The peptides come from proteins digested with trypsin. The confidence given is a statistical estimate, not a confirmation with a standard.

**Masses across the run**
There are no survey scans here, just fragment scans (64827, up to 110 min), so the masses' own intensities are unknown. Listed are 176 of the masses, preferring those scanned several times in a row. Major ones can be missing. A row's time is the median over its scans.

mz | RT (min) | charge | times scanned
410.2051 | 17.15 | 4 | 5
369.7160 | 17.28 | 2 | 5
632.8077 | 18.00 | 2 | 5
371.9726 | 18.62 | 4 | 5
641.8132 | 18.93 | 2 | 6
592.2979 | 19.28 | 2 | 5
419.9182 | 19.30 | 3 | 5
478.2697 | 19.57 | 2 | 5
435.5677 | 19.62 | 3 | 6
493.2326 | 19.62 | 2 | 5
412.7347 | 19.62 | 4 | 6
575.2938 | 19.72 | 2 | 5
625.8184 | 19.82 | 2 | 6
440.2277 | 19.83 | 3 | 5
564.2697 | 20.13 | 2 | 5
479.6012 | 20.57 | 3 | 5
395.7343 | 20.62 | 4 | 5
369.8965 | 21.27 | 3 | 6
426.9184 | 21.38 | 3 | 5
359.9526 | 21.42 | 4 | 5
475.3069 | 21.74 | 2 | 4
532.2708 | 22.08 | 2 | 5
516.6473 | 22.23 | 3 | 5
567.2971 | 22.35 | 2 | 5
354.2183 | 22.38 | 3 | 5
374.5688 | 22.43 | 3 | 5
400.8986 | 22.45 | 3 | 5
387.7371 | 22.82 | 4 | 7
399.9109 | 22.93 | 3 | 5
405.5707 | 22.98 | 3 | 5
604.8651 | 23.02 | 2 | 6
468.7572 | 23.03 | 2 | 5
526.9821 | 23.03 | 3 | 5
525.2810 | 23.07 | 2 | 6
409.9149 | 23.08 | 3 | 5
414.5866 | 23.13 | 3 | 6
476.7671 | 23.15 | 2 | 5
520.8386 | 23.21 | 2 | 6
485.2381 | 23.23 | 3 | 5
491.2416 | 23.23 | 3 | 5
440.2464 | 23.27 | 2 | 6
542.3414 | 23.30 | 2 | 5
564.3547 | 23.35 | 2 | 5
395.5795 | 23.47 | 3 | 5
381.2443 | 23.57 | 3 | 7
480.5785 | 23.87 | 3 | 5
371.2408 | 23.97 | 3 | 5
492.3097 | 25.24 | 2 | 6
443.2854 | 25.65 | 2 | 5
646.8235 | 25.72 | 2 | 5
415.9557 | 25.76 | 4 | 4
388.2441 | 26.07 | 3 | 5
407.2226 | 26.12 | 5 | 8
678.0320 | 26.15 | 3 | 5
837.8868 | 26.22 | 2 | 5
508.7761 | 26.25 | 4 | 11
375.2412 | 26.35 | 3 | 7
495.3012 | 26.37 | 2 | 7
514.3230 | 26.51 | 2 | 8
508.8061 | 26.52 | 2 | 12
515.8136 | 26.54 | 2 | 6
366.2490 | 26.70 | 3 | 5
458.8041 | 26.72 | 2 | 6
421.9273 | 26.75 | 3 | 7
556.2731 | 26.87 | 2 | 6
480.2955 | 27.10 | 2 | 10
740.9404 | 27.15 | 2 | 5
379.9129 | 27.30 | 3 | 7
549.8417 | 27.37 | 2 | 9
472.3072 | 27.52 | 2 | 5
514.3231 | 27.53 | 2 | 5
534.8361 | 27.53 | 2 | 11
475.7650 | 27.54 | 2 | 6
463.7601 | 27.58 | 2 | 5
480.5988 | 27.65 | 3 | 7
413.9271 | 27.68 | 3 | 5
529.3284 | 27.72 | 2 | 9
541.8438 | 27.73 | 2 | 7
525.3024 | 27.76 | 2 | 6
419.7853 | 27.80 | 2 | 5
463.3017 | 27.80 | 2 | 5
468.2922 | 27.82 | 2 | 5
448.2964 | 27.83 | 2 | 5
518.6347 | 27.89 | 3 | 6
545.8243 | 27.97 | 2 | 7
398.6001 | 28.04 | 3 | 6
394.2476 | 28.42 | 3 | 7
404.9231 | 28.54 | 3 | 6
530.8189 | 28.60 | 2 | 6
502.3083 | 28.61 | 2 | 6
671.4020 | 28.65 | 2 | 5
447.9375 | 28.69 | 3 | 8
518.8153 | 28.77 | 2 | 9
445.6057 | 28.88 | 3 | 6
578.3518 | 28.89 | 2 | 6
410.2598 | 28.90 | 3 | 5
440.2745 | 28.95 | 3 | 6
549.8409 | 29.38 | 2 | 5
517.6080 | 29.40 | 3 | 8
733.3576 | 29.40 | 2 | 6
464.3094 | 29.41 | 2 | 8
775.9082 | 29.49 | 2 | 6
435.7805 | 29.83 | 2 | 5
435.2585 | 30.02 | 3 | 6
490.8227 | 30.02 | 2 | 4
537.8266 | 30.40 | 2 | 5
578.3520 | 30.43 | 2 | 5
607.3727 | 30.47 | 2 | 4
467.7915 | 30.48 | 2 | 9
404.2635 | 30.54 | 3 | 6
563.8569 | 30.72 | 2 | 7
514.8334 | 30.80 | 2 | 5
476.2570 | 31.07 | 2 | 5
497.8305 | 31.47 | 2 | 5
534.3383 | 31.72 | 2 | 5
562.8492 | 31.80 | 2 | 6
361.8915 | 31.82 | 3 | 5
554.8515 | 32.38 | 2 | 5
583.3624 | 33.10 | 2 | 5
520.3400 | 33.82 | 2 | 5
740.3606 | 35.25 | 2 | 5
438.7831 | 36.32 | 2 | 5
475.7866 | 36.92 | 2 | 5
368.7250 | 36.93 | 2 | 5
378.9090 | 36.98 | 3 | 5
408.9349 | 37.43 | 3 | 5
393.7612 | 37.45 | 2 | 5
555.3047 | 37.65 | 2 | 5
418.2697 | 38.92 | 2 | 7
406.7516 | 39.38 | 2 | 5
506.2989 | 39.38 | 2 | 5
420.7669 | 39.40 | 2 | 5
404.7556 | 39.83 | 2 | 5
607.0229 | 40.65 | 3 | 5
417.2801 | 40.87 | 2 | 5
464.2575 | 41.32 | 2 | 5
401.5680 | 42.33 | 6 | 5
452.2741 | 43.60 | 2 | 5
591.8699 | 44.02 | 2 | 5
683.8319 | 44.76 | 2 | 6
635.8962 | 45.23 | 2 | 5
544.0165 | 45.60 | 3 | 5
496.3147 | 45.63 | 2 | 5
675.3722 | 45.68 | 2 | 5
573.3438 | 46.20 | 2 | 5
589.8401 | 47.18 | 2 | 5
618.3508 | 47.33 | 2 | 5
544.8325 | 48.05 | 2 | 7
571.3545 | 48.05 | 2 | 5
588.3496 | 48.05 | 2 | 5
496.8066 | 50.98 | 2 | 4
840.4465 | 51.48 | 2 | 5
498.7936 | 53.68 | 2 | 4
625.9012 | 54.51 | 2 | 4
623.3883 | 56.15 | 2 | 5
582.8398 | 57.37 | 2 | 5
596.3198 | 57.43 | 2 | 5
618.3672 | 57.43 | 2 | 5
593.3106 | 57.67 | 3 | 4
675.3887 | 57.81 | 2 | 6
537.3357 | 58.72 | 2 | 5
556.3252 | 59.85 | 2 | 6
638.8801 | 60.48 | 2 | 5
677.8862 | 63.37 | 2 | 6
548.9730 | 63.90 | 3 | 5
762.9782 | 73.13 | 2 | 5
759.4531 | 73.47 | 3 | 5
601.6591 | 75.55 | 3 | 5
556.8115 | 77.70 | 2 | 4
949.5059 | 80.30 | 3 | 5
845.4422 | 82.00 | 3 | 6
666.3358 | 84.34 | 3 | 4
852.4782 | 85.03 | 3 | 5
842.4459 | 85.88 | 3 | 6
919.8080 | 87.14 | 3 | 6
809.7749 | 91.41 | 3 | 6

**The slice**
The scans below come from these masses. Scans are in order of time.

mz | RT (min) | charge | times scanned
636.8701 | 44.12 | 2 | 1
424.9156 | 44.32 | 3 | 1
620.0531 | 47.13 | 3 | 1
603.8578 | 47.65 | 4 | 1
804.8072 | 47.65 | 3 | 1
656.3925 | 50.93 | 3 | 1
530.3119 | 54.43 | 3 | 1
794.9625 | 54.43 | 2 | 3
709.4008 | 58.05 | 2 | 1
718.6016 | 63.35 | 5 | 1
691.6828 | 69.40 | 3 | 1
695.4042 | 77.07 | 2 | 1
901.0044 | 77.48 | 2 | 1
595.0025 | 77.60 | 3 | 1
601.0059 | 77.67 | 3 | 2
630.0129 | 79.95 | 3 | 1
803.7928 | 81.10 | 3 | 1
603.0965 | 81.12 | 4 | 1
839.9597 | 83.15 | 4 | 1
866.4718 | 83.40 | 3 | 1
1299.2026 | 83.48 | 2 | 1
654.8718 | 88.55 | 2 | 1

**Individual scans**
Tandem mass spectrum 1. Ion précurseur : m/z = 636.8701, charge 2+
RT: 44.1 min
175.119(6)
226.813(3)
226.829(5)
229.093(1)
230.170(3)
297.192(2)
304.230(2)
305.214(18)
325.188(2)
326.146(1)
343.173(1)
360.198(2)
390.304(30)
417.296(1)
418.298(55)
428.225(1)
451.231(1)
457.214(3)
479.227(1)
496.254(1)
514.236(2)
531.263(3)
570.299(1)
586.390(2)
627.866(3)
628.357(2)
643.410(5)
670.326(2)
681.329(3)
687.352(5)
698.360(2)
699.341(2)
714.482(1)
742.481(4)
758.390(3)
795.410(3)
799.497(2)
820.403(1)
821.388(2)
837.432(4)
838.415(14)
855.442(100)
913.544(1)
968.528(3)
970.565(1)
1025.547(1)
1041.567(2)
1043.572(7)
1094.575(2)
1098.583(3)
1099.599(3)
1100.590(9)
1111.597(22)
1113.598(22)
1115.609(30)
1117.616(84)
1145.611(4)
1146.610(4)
Ion assignments: y1+ +R (175.119), y3+ +GQ (360.198), y5+ +GN (531.263), y7+ +GV (687.352), y8+ +A (758.390), y9+ +P (855.442), y9++ (428.225), b1+ +(+304.21)-I (418.298), b3+ +PA (586.390), b4+ +G (643.410), b5+ +V (742.481), b6+ +G (799.497), b7+ +N (913.544), b8+ +G (970.565), y3-NH3+ (343.173), y4-NH3+ (457.214), y5-NH3+ (514.236), y7-NH3+ (670.326), y9-NH3+ (838.415), a1+ (390.304), a5+ (714.482), prec-H2O++ (627.866), prec-NH3++ (628.357), int GNG (229.093), int PAGV (325.188), int PAGVGN (496.254), tag ion (305.214)
Possible sequences:
1. (+304.21)-IPAGVGNGQR, probability 99%

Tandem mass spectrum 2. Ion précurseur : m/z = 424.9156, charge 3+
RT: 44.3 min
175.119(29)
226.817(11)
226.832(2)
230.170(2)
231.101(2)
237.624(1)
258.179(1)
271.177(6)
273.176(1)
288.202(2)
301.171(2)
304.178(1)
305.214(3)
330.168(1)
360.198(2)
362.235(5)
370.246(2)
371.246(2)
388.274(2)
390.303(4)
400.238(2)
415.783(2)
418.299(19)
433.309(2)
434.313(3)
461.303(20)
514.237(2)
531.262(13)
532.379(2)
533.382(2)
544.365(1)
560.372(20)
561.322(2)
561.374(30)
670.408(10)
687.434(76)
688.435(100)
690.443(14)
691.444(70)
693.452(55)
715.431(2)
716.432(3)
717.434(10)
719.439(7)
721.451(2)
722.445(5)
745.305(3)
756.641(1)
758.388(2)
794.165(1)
Same neutral mass as scan 1, at another charge and at about the same time. The peaks in common include that scan's b1+, y1+, y3+, y5+ and y8+.
Ion assignments: y1+ +R (175.119), y3+ +GQ (360.198), y4++ +N (237.624), y5+ +G (531.262), y8+ +AGV (758.388), b1+ +(+304.21)-I (418.299), y5-NH3+ (514.237), a1+ (390.303), tag ion (305.214)
Possible sequences:
1. (+304.21)-IPAGVGNGQR, probability 90%

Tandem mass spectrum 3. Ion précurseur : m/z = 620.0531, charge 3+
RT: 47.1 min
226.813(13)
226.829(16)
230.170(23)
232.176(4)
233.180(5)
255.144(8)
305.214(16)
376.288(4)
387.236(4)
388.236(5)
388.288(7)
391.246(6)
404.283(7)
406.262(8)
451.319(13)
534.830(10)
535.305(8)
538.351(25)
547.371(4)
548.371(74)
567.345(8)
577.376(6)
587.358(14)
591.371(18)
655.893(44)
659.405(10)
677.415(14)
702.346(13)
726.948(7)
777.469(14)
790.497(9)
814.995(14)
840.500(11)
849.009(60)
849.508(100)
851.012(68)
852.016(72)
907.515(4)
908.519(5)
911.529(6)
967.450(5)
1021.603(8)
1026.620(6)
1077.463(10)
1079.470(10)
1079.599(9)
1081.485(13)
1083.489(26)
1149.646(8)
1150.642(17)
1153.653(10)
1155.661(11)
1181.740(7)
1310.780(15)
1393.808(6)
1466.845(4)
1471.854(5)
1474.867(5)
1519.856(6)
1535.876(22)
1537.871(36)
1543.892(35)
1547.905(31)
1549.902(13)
Ion assignments: y1+ +K(+304.21) (451.319), y2+ +P (548.371), y3+ +E (677.415), y4+ +I (790.497), y7++ +ETK(+304.21) (726.948), b1+ +(+304.21)-T (406.262), b2+ +E (535.305), b4++ +TK(+304.21) (534.830), b5+ +I (1181.740), b5++ (591.371), b6+ +E (1310.780), b6++ (655.893), y3-H2O+ (659.405), y4-NH3++ (387.236), tag ion (305.214)
Possible sequences:
1. (+304.21)-TETK(+304.21)IEPK(+304.21), probability 99%

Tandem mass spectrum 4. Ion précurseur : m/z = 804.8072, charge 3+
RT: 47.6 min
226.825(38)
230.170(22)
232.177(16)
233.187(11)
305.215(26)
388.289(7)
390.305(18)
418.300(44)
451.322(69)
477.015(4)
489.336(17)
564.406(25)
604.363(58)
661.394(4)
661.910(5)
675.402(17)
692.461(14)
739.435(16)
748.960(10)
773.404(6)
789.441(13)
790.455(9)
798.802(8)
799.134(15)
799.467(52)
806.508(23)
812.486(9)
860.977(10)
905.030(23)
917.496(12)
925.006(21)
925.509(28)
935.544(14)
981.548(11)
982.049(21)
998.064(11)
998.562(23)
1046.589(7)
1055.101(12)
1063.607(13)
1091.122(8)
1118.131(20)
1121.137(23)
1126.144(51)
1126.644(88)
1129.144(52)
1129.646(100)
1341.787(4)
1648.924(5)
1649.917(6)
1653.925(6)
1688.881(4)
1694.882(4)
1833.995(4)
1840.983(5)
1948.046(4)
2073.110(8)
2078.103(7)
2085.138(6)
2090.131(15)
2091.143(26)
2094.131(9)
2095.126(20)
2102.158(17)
Ion assignments: y1+ +K(+304.21) (451.322), y2+ +I (564.406), y3+ +Q (692.461), y4+ +N (806.508), y5+ +E (935.544), y6+ +Q (1063.607), y8++ +QK(+304.21) (812.486), y10++ +GQ (905.030), y12++ +AD (998.064), b1+ +(+304.21)-I (418.300), b2+ +A (489.336), b3+ +D (604.363), b4+ +G (661.394), b5+ +Q (789.441), b6+ +Q (917.496), b7++ +K(+304.21) (675.402), b8++ +Q (739.435), b10++ +EN (860.977), b11++ +Q (925.006), b12++ +I (981.548), y6-NH3+ (1046.589), a1+ (390.305), prec-H2O+++ (798.802), prec-NH3+++ (799.134), tag ion (305.215), b11++ isotope (925.509), b12++ isotope (982.049), y12++ isotope (998.562)
Possible sequences:
1. (+304.21)-IADGQQK(+304.21)QENQIK(+304.21), probability 99%

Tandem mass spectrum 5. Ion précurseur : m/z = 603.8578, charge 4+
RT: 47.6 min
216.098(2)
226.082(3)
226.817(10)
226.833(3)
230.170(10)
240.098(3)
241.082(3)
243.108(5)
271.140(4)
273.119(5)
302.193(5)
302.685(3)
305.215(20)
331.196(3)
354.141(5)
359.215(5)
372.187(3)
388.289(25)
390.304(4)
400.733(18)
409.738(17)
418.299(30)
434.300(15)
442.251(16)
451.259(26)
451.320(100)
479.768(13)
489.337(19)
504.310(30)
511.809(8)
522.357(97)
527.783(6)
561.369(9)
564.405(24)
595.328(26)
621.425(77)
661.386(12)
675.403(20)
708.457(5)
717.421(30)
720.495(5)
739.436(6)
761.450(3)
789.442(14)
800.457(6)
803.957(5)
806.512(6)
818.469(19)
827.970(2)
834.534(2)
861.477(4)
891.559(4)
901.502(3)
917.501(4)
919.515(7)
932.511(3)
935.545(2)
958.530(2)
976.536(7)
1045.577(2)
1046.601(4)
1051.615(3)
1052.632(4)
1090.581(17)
Same neutral mass as scan 4, at another charge and at about the same time. The peaks in common include that scan's b5+, b6+, b7++, b8++, y1+, y2+, y4+ and y5+.
Ion assignments: y1+ +K(+304.21) (451.320), y2+ +I (564.405), y4+ +NQ (806.512), y5+ +E (935.545), b1+ +(+304.21)-I (418.299), b2+ +A (489.337), b4+ +DG (661.386), b5+ +Q (789.442), b6+ +Q (917.501), b7++ +K(+304.21) (675.403), b8++ +Q (739.436), b9++ +E (803.957), a1+ (390.304), a5+ (761.450), tag ion (305.215)
Possible sequences:
1. (+304.21)-IADGQQK(+304.21)QENQIK(+304.21), probability 99%
Likely interfering peptide: (+304.21)-QAVNTTGNVVAK(+304.21) (3+, m/z 604.03): b2+ (504.310), y2+ (522.357), y3+ (621.425), b4+ (717.421), y4+ (720.495), b5+ (818.469), y5+ (834.534), y6+ (891.559), b6+ (919.515), b7+ (976.536), b8+ (1090.581)

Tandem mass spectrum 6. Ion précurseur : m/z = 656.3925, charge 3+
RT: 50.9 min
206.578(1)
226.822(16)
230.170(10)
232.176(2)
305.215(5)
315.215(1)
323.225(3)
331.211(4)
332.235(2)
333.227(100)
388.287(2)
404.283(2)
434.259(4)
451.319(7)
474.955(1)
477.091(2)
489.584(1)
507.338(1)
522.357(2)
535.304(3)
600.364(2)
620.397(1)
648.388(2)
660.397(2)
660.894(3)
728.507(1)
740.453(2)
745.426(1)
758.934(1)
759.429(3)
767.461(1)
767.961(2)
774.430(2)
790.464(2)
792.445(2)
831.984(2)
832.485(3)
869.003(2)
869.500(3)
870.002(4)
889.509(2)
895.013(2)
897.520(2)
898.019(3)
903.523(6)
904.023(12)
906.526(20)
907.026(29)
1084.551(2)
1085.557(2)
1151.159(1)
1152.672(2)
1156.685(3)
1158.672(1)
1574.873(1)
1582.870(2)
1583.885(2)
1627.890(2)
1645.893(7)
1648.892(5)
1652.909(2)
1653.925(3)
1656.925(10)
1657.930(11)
Ion assignments: y1+ +K(+304.21) (451.319), y6++ (660.397), y8++ +TL (767.461), b1+ +(+304.21)-E (434.259), b2+ +T (535.304), b3+ +L (648.388), b5+ +GS (792.445), b7+ +YE (1084.551), b8++ +K(+304.21) (758.934), b5-H2O+ (774.430), a3+ (620.397), tag ion (305.215), y8++ isotope (767.961), b7+ isotope (1085.557)
Possible sequences:
1. (+304.21)-ETLGSYEK(+304.21)K(+304.21), probability 90%

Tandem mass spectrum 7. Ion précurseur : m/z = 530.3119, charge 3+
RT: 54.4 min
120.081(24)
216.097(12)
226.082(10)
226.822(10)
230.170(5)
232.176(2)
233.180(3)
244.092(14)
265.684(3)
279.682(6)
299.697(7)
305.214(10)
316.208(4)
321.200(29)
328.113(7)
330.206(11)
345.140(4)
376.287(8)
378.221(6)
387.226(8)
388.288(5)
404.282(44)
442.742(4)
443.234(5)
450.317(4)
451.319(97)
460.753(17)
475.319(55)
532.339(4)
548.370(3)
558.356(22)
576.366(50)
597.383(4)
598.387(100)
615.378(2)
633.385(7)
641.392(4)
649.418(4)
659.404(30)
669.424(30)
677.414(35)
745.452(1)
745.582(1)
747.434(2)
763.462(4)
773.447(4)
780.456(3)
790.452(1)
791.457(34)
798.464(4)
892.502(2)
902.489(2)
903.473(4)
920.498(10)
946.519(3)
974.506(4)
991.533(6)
Ion assignments: y1+ +K(+304.21) (451.319), y2+ +F (598.387), y2++ (299.697), y3+ +A (669.424), y4+ +E (798.464), b1+ +(+304.21)-V (404.282), b2+ +A (475.319), b3+ +T (576.366), b4+ +T (677.414), b5+ +N (791.457), b6+ +E (920.498), b7+ +A (991.533), y4-H2O+ (780.456), b3-H2O+ (558.356), b4-H2O+ (659.404), b5-H2O+ (773.447), b6-H2O+ (902.489), b6-NH3+ (903.473), b7-NH3+ (974.506), a1+ (376.287), a3+ (548.370), a4+ (649.418), a5+ (763.462), a6+ (892.502), int TN (216.097), int NE-H2O (226.082), int NE (244.092), int TNE (345.140), immonium F (120.081), tag ion (305.214)
Possible sequences:
1. (+304.21)-VATTNEAFK(+304.21), probability 99%

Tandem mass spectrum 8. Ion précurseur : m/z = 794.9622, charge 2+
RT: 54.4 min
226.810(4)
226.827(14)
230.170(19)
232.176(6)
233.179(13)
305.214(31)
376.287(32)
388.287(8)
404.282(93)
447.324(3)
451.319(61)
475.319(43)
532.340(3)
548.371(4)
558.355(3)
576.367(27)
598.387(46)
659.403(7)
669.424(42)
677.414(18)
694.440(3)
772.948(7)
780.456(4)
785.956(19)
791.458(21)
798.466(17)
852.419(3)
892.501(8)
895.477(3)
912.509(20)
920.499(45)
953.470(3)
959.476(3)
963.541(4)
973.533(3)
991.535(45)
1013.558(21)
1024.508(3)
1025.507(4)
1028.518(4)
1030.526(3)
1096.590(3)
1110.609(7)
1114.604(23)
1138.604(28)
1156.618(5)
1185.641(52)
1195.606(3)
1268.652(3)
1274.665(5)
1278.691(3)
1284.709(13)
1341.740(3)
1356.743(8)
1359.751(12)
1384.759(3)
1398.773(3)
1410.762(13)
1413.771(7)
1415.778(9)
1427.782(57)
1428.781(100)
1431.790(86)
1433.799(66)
The same neutral mass as scan 7, in a different charge state and at about the same time. The peaks in common include that scan's b4+, b5+, b6+, b7+, y1+, y2+, y3+ and y4+.
Ion assignments: y1+ +K(+304.21) (451.319), y2+ +F (598.387), y3+ +A (669.424), y4+ +E (798.466), y5+ +N (912.509), y6+ +T (1013.558), y7+ +T (1114.604), y8+ +A (1185.641), b1+ +(+304.21)-V (404.282), b2+ +A (475.319), b3+ +T (576.367), b4+ +T (677.414), b5+ +N (791.458), b6+ +E (920.499), b7+ +A (991.535), b8+ +F (1138.604), y4-H2O+ (780.456), y5-NH3+ (895.477), y7-H2O+ (1096.590), b3-H2O+ (558.355), b4-H2O+ (659.403), b7-H2O+ (973.533), a1+ (376.287), a2+ (447.324), a3+ (548.371), a6+ (892.501), a7+ (963.541), a8+ (1110.609), prec-H2O++ (785.956), tag ion (305.214)
Possible sequences:
1. (+304.21)-VATTNEAFK(+304.21), probability 99%

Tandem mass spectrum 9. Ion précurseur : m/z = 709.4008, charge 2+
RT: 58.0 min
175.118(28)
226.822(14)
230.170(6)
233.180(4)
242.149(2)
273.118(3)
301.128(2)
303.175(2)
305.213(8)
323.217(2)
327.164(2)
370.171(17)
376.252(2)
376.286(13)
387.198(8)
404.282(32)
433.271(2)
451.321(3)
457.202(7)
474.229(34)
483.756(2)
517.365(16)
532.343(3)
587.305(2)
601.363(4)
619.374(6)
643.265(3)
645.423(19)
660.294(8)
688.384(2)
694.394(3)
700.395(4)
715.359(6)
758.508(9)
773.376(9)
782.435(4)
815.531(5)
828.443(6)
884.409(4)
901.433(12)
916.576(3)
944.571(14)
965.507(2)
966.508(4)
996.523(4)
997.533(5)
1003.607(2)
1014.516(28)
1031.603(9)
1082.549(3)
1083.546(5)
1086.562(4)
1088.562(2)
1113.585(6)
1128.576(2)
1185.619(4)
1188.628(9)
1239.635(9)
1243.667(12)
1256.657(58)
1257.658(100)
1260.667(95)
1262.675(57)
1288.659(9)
Ion assignments: y1+ +R (175.118), y3+ +PD (387.198), y4+ +S (474.229), y6+ +GE (660.294), y7+ +L (773.376), y8+ +Q (901.433), y9+ +I (1014.516), b1+ +(+304.21)-V (404.282), b2+ +I (517.365), b3+ +Q (645.423), b4+ +L (758.508), b5+ +G (815.531), b6+ +E (944.571), b7+ +S (1031.603), y2-NH3+ (273.118), y3-NH3+ (370.171), y4-NH3+ (457.202), y6-NH3+ (643.265), y8-NH3+ (884.409), a1+ (376.286), a6+ (916.576), a7+ (1003.607), prec-H2O++ (700.395), tag ion (305.213)
Possible sequences:
1. (+304.21)-VIQLGESPDR, probability 99%
Likely interfering peptide: (+304.21)-AGVSYVDYHIQFHQR (3+, m/z 708.70): y2+ (303.175), b2+ (433.271), b3+ (532.343), y4+ (587.305), b4+ (619.374), y5+ (715.359), b5+ (782.435), y6+ (828.443), y7+ (965.507), b7+ (996.523)

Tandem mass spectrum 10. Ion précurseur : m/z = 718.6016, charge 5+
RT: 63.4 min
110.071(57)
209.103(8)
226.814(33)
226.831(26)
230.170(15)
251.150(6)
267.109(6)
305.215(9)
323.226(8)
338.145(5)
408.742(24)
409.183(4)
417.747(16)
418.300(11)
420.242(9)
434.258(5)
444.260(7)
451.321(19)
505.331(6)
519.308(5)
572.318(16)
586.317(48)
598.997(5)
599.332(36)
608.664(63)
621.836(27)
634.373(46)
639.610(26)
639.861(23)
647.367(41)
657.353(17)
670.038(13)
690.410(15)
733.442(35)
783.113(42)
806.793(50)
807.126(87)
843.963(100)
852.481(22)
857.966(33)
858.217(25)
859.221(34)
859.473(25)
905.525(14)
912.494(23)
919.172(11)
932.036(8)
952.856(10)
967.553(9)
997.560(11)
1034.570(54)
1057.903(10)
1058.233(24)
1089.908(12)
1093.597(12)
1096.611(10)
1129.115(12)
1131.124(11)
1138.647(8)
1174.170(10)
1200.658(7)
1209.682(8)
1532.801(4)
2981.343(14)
Ion assignments: y10++ (932.036), y11++ +A (967.553), y14++ +TLQ (1138.647), y15++ +A (1174.170), y15+++ (783.113), y16++ +A (1209.682), y16+++ (806.793), y17+++ +H (852.481), y19+++ +AE (919.172), y20+++ +T (952.856), y23+++ +SEV (1057.903), b1+ +(+304.21)-I (418.300), b2+ +S (505.331), b3+ +E (634.373), b4+ +V (733.442), b6+ +TA (905.525), b7+ +E (1034.570), b8++ +H (586.317), b9++ +A (621.836), b10++ +A (657.353), int AEH (338.145), int AEHA (409.183), int AGEK(+304.21) (690.410), immonium H (110.071), tag ion (305.215), y16+++ isotope (807.126), y23+++ isotope (1058.233)
Possible sequences:
1. (+304.21)-ISEVTAEHAATLQAGEK(+304.21)K(+304.21)PEFTYR, probability 99%

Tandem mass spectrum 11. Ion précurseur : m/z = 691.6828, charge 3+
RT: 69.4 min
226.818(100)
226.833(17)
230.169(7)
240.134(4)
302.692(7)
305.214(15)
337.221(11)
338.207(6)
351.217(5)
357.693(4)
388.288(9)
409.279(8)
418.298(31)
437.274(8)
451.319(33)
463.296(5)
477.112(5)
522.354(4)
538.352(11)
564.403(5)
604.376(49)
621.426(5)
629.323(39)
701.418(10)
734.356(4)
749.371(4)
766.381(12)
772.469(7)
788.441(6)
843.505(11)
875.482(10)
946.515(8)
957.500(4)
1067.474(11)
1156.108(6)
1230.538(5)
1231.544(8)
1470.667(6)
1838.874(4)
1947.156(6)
Ion assignments: y5+ (629.323), y6+ +H (766.381), y9+ +GDE (1067.474), y10+ +Y (1230.538), b1+ +(+304.21)-L (418.298), b2+ +W (604.376), b4+ +PA (772.469), b5+ +A (843.505), int PAA (240.134), tag ion (305.214)
Possible sequences:
1. (+304.21)-LWPAAYGDEHPELDR, probability 99%

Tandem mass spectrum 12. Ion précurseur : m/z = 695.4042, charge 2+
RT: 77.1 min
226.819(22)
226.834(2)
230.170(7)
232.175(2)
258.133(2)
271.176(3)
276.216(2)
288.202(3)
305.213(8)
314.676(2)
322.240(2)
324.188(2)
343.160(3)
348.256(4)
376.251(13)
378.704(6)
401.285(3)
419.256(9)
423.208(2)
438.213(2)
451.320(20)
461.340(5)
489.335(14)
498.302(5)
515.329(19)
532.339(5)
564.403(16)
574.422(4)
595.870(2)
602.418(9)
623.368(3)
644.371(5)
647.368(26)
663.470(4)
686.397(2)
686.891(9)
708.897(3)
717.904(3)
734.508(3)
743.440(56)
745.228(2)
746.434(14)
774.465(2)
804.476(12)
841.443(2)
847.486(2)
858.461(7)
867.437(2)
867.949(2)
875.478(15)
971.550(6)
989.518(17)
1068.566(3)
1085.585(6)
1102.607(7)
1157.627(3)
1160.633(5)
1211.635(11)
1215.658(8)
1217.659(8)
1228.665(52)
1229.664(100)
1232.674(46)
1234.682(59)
Ion assignments: y2+ +LR (288.202), y3+ +L (401.285), y4+ +N (515.329), y5+ +E (644.371), y6+ +V (743.440), y7+ +D (858.461), y8+ +L (971.550), b1+ +(+304.21)-N (419.256), b2+ +L (532.339), b3+ +D (647.368), b4+ +V (746.434), b5+ +E (875.478), b6+ +N (989.518), b7+ +L (1102.607), y2-NH3+ (271.176), y4-NH3+ (498.302), y7-NH3+ (841.443), b7-NH3+ (1085.585), a5+ (847.486), prec-H2O++ (686.397), prec-NH3++ (686.891), int VEN (343.160), tag ion (305.213)
Possible sequences:
1. (+304.21)-NLDVENLLR, probability 99%

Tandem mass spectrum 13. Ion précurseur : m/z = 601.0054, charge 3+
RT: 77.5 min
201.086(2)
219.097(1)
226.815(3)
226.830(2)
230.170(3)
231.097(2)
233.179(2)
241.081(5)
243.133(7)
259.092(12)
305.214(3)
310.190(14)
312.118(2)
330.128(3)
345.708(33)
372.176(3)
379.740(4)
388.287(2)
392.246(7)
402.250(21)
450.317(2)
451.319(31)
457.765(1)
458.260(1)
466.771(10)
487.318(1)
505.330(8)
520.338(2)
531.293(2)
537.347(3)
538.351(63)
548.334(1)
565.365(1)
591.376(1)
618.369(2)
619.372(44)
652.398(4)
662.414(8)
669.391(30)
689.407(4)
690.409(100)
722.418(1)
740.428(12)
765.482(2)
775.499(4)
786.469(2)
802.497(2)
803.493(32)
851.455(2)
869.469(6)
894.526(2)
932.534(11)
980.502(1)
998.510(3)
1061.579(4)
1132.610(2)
Ion assignments: y1+ +K(+304.21) (451.319), y2+ +S (538.351), y3+ +M (669.391), y4+ +A (740.428), y5+ +E (869.469), y6+ +E (998.510), b1+ +(+304.21)-S (392.246), b2+ +I (505.330), b3+ +N (619.372), b4+ +A (690.409), b5+ +L (803.493), b6+ +E (932.534), b7+ +E (1061.579), b8+ +A (1132.610), y2-H2O+ (520.338), y4-H2O+ (722.418), y5-H2O+ (851.455), y6-H2O+ (980.502), b2-H2O+ (487.318), b5-NH3+ (786.469), a3+ (591.376), a4+ (662.414), a5+ (775.499), int EA (201.086), int EE-CO (231.097), int EE-H2O (241.081), int LE (243.133), int EE (259.092), int EEA-H2O (312.118), int EEA (330.128), int LEE (372.176), tag ion (305.214)
Possible sequences:
1. (+304.21)-SINALEEAMSK(+304.21), probability 99%

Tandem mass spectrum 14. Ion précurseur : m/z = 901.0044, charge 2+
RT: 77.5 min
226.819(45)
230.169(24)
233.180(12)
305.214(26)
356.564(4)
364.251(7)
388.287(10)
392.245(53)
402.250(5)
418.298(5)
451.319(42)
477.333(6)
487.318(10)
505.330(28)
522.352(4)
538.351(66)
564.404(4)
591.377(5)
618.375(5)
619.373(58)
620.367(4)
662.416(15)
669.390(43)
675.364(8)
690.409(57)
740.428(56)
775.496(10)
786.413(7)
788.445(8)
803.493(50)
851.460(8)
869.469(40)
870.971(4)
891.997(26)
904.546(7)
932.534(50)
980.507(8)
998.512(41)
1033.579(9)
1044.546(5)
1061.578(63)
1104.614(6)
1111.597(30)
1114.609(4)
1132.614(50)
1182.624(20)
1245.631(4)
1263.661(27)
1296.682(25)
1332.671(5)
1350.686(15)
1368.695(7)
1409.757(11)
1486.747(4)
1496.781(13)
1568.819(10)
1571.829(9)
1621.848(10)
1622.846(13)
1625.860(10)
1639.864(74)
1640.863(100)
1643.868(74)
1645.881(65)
Same neutral mass as scan 13, at another charge and at about the same time. Recurring here: that scan's b7+, b8+, y1+, y2+, y3+, y4+, y5+ and y6+.
Ion assignments: y1+ +K(+304.21) (451.319), y2+ +S (538.351), y3+ +M (669.390), y4+ +A (740.428), y5+ +E (869.469), y6+ +E (998.512), y7+ +L (1111.597), y8+ +A (1182.624), y9+ +N (1296.682), y10+ +I (1409.757), b1+ +(+304.21)-S (392.245), b2+ +I (505.330), b3+ +N (619.373), b4+ +A (690.409), b5+ +L (803.493), b6+ +E (932.534), b7+ +E (1061.578), b8+ +A (1132.614), b9+ +M (1263.661), b10+ +S (1350.686), y5-H2O+ (851.460), y6-H2O+ (980.507), b2-H2O+ (487.318), b7-NH3+ (1044.546), b8-H2O+ (1114.609), b10-H2O+ (1332.671), a1+ (364.251), a2+ (477.333), a3+ (591.377), a4+ (662.416), a5+ (775.496), a6+ (904.546), a7+ (1033.579), a8+ (1104.614), prec-H2O++ (891.997), tag ion (305.214)
Possible sequences:
1. (+304.21)-SINALEEAMSK(+304.21), probability 99%

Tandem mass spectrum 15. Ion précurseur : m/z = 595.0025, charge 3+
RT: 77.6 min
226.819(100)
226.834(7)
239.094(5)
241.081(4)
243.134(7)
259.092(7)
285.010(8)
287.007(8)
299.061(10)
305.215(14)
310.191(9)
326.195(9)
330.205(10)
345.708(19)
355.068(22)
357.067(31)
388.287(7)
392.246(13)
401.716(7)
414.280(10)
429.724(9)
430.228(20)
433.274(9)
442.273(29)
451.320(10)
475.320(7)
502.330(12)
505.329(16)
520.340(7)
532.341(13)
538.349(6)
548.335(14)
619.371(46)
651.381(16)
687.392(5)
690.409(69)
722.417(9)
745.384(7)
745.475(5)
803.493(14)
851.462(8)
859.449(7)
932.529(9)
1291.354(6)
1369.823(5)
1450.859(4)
Against scan 14, the neutral mass is about 18.01 Da lighter. The peaks in common include that scan's b1+, b2+, b3+, b4+, b5+, b6+ and y1+. Shifted by that mass: scan 14's y2+ to 520.340, y3+ to 651.381, y4+ to 722.417, y5+ to 851.462.
Ion assignments: y1+ +K(+304.21) (451.320), y2+ +S(-18.01) (520.340), y3+ +M (651.381), y3++ (326.195), y4+ +A (722.417), y5+ +E (851.462), b1+ +(+304.21)-S (392.246), b2+ +I (505.329), b3+ +N (619.371), b4+ +A (690.409), b5+ +L (803.493), b6+ +E (932.529), y2-H2O+ (502.330), tag ion (305.215)
Possible sequences:
1. (+304.21)-SINALEEAMS(-18.01)K(+304.21), probability 85%
2. another sequence or form, probability 15%

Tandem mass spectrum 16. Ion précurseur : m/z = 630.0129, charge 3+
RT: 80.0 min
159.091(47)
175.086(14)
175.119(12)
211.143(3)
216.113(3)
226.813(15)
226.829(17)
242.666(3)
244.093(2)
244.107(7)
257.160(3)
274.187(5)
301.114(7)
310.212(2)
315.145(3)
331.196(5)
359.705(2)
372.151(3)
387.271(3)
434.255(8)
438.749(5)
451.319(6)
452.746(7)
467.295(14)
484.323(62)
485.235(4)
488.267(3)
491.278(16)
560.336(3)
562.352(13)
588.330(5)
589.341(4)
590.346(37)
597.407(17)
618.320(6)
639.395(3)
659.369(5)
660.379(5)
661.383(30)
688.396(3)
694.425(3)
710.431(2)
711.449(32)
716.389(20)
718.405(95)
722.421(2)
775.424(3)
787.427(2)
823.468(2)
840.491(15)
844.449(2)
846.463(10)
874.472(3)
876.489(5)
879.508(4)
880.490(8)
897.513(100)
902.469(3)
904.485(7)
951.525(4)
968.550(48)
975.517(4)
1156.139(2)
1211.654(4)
Ion assignments: y1+ +R (175.119), y2+ +V (274.187), y3+ +L (387.271), y4+ +P (484.323), y4++ (242.666), y5+ +L (597.407), y6+ +N (711.449), y7+ +E (840.491), y8+ +G (897.513), b1+ +(+304.21)-E (434.255), b2+ +G (491.278), b3+ +V (590.346), b4+ +A (661.383), b5+ +G (718.405), b6+ +W (904.485), y2-NH3+ (257.160), y4-NH3+ (467.295), y6-NH3+ (694.425), y7-NH3+ (823.468), y8-H2O+ (879.508), y8-NH3+ (880.490), a3+ (562.352), a6+ (876.489), int LP (211.143), int GW-CO (216.113), int EN (244.093), int GW (244.107), int GEN (301.114), int PLV (310.212), int AGW (315.145), immonium W (159.091)
Possible sequences:
1. (+304.21)-EGVAGWSGENLPLVR, probability 99%

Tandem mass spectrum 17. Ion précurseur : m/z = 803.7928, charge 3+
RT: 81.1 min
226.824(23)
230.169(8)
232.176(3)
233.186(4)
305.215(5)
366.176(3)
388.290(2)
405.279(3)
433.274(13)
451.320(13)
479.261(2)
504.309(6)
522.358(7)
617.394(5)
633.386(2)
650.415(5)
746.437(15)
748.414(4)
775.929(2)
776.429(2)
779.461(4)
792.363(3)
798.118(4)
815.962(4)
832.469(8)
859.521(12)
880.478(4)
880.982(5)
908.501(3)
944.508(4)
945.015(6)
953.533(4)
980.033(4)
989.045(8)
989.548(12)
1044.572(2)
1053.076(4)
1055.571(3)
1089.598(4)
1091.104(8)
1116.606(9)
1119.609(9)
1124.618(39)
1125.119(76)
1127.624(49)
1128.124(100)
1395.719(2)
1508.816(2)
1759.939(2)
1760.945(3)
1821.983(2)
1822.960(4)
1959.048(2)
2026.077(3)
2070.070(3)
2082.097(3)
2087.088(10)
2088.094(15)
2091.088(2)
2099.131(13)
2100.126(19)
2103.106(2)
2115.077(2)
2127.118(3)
Ion assignments: y1+ +K(+304.21) (451.320), y2+ +A (522.358), y3+ +Q (650.415), y4+ +E (779.461), y5+ +E (908.501), y6+ +F (1055.571), y10++ (775.929), y11++ +L (832.469), y13++ +LE (953.533), y14++ +A (989.045), b1+ +(+304.21)-Q (433.274), b2+ +A (504.309), b3+ +L (617.394), b4+ +E (746.437), b5+ +L (859.521), b11++ (815.962), b12+ +E (1759.939), b12++ (880.478), b13++ +Q (944.508), b14+ +A (1959.048), b14++ (980.033), y3-NH3+ (633.386), y13-NH3++ (945.015), a1+ (405.279), prec-NH3+++ (798.118), tag ion (305.215), y10++ isotope (776.429), b12++ isotope (880.982), y14++ isotope (989.548), b12+ isotope (1760.945)
Possible sequences:
1. (+304.21)-QALELPRELFEEQAK(+304.21), probability 99%

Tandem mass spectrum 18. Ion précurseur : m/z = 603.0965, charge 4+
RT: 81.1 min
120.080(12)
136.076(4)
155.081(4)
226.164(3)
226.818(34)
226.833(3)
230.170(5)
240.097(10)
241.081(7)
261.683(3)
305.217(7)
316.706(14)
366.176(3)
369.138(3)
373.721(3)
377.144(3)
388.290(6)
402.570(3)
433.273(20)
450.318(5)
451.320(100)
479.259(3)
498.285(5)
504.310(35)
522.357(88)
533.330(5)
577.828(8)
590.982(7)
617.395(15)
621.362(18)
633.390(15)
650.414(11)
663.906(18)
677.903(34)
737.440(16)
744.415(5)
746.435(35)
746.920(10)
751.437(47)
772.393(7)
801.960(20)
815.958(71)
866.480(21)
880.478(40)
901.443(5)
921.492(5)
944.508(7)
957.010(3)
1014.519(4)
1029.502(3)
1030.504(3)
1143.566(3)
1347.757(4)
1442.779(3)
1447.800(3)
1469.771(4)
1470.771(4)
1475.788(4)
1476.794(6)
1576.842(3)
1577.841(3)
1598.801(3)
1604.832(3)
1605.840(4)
Same neutral mass as scan 17, in a different charge state and at about the same time. Shared peaks include that scan's b3+, b4+, b11++, b12++, b13++, y1+, y2+ and y3+.
Ion assignments: y1+ +K(+304.21) (451.320), y1++ (226.164), y2+ +A (522.357), y2++ (261.683), y3+ +Q (650.414), b1+ +(+304.21)-Q (433.273), b2+ +A (504.310), b3+ +L (617.395), b4+ +E (746.435), b8++ (621.362), b9++ +L (677.903), b10++ +F (751.437), b11++ +E (815.958), b12++ +E (880.478), b13++ +Q (944.508), y3-NH3+ (633.390), int PRELFE (772.393), immonium F (120.080), tag ion (305.217)
Possible sequences:
1. (+304.21)-QALELPRELFEEQAK(+304.21), probability 99%

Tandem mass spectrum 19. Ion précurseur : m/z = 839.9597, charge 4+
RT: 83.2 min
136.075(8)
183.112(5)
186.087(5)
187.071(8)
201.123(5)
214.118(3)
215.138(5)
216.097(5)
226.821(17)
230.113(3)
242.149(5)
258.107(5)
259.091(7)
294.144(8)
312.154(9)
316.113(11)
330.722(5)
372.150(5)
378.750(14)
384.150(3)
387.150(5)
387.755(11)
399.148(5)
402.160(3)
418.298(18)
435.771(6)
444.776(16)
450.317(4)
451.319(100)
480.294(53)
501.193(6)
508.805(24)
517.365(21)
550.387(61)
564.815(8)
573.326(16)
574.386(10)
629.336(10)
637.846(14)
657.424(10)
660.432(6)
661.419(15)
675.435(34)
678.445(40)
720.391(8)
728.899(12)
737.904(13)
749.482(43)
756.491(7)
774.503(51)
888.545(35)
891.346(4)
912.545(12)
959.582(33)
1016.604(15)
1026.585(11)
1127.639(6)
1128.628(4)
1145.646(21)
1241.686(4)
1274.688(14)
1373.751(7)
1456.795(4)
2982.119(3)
Ion assignments: y1+ +K(+304.21) (451.319), y2+ +V (550.387), y3+ +Q (678.445), y4+ +A (749.482), y5+ +Y (912.545), y6+ +N (1026.585), y7+ +T (1127.639), y8+ +N (1241.686), b1+ +(+304.21)-L (418.298), b2+ +V (517.365), b3+ +G (574.386), b4+ +T (675.435), b5+ +V (774.503), b6+ +N (888.545), b7+ +A (959.582), b8+ +G (1016.604), b9+ +E (1145.646), b10+ +E (1274.688), b11+ +V (1373.751), y3-H2O+ (660.432), y3-NH3+ (661.419), b4-H2O+ (657.424), b5-H2O+ (756.491), b9-NH3+ (1128.628), b12-H2O+ (1456.795), int TV-H2O (183.112), int NA (186.087), int GE (187.071), int TV (201.123), int VN (214.118), int TL (215.138), int NT (216.097), int QT (230.113), int LQ (242.149), int AGE (258.107), int EE (259.091), int GEE (316.113), int NAGE (372.150), int AGEE (387.150), int TDAN (402.160), immonium Y (136.075)
Possible sequences:
1. (+304.21)-LVGTVNAGEEVTLLQTDANTNYAQVK(+304.21), probability 99%

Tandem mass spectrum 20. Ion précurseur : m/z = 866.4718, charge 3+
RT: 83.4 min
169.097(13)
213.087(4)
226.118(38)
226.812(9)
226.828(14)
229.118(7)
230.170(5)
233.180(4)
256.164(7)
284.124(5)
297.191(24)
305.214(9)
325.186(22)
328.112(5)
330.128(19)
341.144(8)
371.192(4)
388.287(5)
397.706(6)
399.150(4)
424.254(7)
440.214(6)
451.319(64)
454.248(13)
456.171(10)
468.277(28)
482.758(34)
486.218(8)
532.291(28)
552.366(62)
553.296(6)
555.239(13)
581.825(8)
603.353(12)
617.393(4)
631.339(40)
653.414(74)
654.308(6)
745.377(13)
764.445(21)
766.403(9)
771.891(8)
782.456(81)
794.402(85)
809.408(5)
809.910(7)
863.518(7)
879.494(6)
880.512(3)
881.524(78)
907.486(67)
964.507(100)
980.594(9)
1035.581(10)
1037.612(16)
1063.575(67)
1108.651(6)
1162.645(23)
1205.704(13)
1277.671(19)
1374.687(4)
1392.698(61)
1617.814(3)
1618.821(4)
Ion assignments: y1+ +K(+304.21) (451.319), y2+ +T (552.366), y3+ +T (653.414), y4+ +E (782.456), y5+ +V (881.524), y6+ +V (980.594), y7+ +G (1037.612), y8+ +A (1108.651), y9+ +P (1205.704), y9++ (603.353), b1+ +(+304.21)-Y (468.277), b2+ +Y (631.339), b3+ +Y (794.402), b4+ +I (907.486), b5+ +G (964.507), b6+ +V (1063.575), b7+ +V (1162.645), b8+ +D (1277.671), b9+ +D (1392.698), b12+ +PAG (1617.814), y4-H2O+ (764.445), y5-H2O+ (863.518), b9-H2O+ (1374.687), a3+ (766.403), a4+ (879.494), a6+ (1035.581), int PA (169.097), int DP (213.087), int PAG (226.118), int VE (229.118), int GVV (256.164), int DPA (284.124), int PAGV (325.186), int DDP (328.112), int VDD (330.128), int DPAG (341.144), int GVVD (371.192), int DDPA (399.150), int PAGVV (424.254), int YYI (440.214), int PAGVVE (553.296), tag ion (305.214), b12+ isotope (1618.821)
Possible sequences:
1. (+304.21)-YYYIGVVDDPAGVVETTK(+304.21), probability 99%

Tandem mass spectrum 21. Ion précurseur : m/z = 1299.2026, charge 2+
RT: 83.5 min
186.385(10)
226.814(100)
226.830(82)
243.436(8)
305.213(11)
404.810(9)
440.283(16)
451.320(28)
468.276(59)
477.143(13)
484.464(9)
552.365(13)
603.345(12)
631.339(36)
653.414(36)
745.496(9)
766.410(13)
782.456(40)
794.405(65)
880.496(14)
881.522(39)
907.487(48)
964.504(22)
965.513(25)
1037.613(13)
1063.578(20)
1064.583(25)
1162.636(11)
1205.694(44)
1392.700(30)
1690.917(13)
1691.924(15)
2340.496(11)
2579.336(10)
Same neutral mass as scan 20, in a different charge state and at about the same time. Shared peaks include scan 20's b9+, y1+, y2+, y3+, y4+, y5+, y7+ and y9+.
Ion assignments: y1+ +K(+304.21) (451.320), y2+ +T (552.365), y3+ +T (653.414), y4+ +E (782.456), y5+ +V (881.522), y7+ +GV (1037.613), y9+ +PA (1205.694), y14+ (1690.917), b1+ +(+304.21)-Y (468.276), b2+ +Y (631.339), b3+ +Y (794.405), b4+ +I (907.487), b5+ +G (964.504), b6+ +V (1063.578), b7+ +V (1162.636), b9+ +DD (1392.700), a1+ (440.283), a3+ (766.410), tag ion (305.213), b5+ isotope (965.513), b6+ isotope (1064.583), y14+ isotope (1691.924)
Possible sequences:
1. (+304.21)-YYYIGVVDDPAGVVETTK(+304.21), probability 99%

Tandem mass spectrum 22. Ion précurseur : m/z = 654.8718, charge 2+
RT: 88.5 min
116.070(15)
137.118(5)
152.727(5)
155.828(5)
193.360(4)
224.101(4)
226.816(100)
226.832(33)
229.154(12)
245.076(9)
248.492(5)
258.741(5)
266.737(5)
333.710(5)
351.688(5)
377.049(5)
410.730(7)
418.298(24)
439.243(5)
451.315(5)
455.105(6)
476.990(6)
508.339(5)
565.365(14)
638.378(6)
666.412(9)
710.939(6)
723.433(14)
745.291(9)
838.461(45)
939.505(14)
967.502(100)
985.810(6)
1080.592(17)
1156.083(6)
Ion assignments: y1+ +P (116.070), y2+ +L (229.154), b1+ +(+304.21)-I (418.298), b2+ +F (565.365), b3+ +T (666.412), b4+ +G (723.433), b5+ +D (838.461), b6+ +E (967.502), b7+ +I (1080.592), a6+ (939.505), int DE (245.076)
Possible sequences:
1. (+304.21)-IFTGDEILP, probability 99%

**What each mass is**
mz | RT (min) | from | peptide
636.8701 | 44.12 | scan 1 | (+304.21)-IPAGVGNGQR
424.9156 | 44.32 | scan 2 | (+304.21)-IPAGVGNGQR
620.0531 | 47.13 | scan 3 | (+304.21)-TETK(+304.21)IEPK(+304.21)
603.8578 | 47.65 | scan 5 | (+304.21)-IADGQQK(+304.21)QENQIK(+304.21)
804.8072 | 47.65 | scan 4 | (+304.21)-IADGQQK(+304.21)QENQIK(+304.21)
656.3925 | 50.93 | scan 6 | (+304.21)-ETLGSYEK(+304.21)K(+304.21)
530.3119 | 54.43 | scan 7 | (+304.21)-VATTNEAFK(+304.21)
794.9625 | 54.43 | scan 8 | (+304.21)-VATTNEAFK(+304.21)
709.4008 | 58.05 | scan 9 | (+304.21)-VIQLGESPDR
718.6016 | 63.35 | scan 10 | (+304.21)-ISEVTAEHAATLQAGEK(+304.21)K(+304.21)PEFTYR
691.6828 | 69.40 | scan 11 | (+304.21)-LWPAAYGDEHPELDR
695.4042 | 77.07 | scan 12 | (+304.21)-NLDVENLLR
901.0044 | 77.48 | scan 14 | (+304.21)-SINALEEAMSK(+304.21)
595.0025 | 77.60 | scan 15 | (+304.21)-SINALEEAMS(-18.01)K(+304.21)
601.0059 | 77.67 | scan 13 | (+304.21)-SINALEEAMSK(+304.21)
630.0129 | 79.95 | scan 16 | (+304.21)-EGVAGWSGENLPLVR
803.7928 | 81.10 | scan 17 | (+304.21)-QALELPRELFEEQAK(+304.21)
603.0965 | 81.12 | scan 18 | (+304.21)-QALELPRELFEEQAK(+304.21)
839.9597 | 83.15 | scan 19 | (+304.21)-LVGTVNAGEEVTLLQTDANTNYAQVK(+304.21)
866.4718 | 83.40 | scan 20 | (+304.21)-YYYIGVVDDPAGVVETTK(+304.21)
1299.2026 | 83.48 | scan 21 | (+304.21)-YYYIGVVDDPAGVVETTK(+304.21)
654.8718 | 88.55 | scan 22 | (+304.21)-IFTGDEILP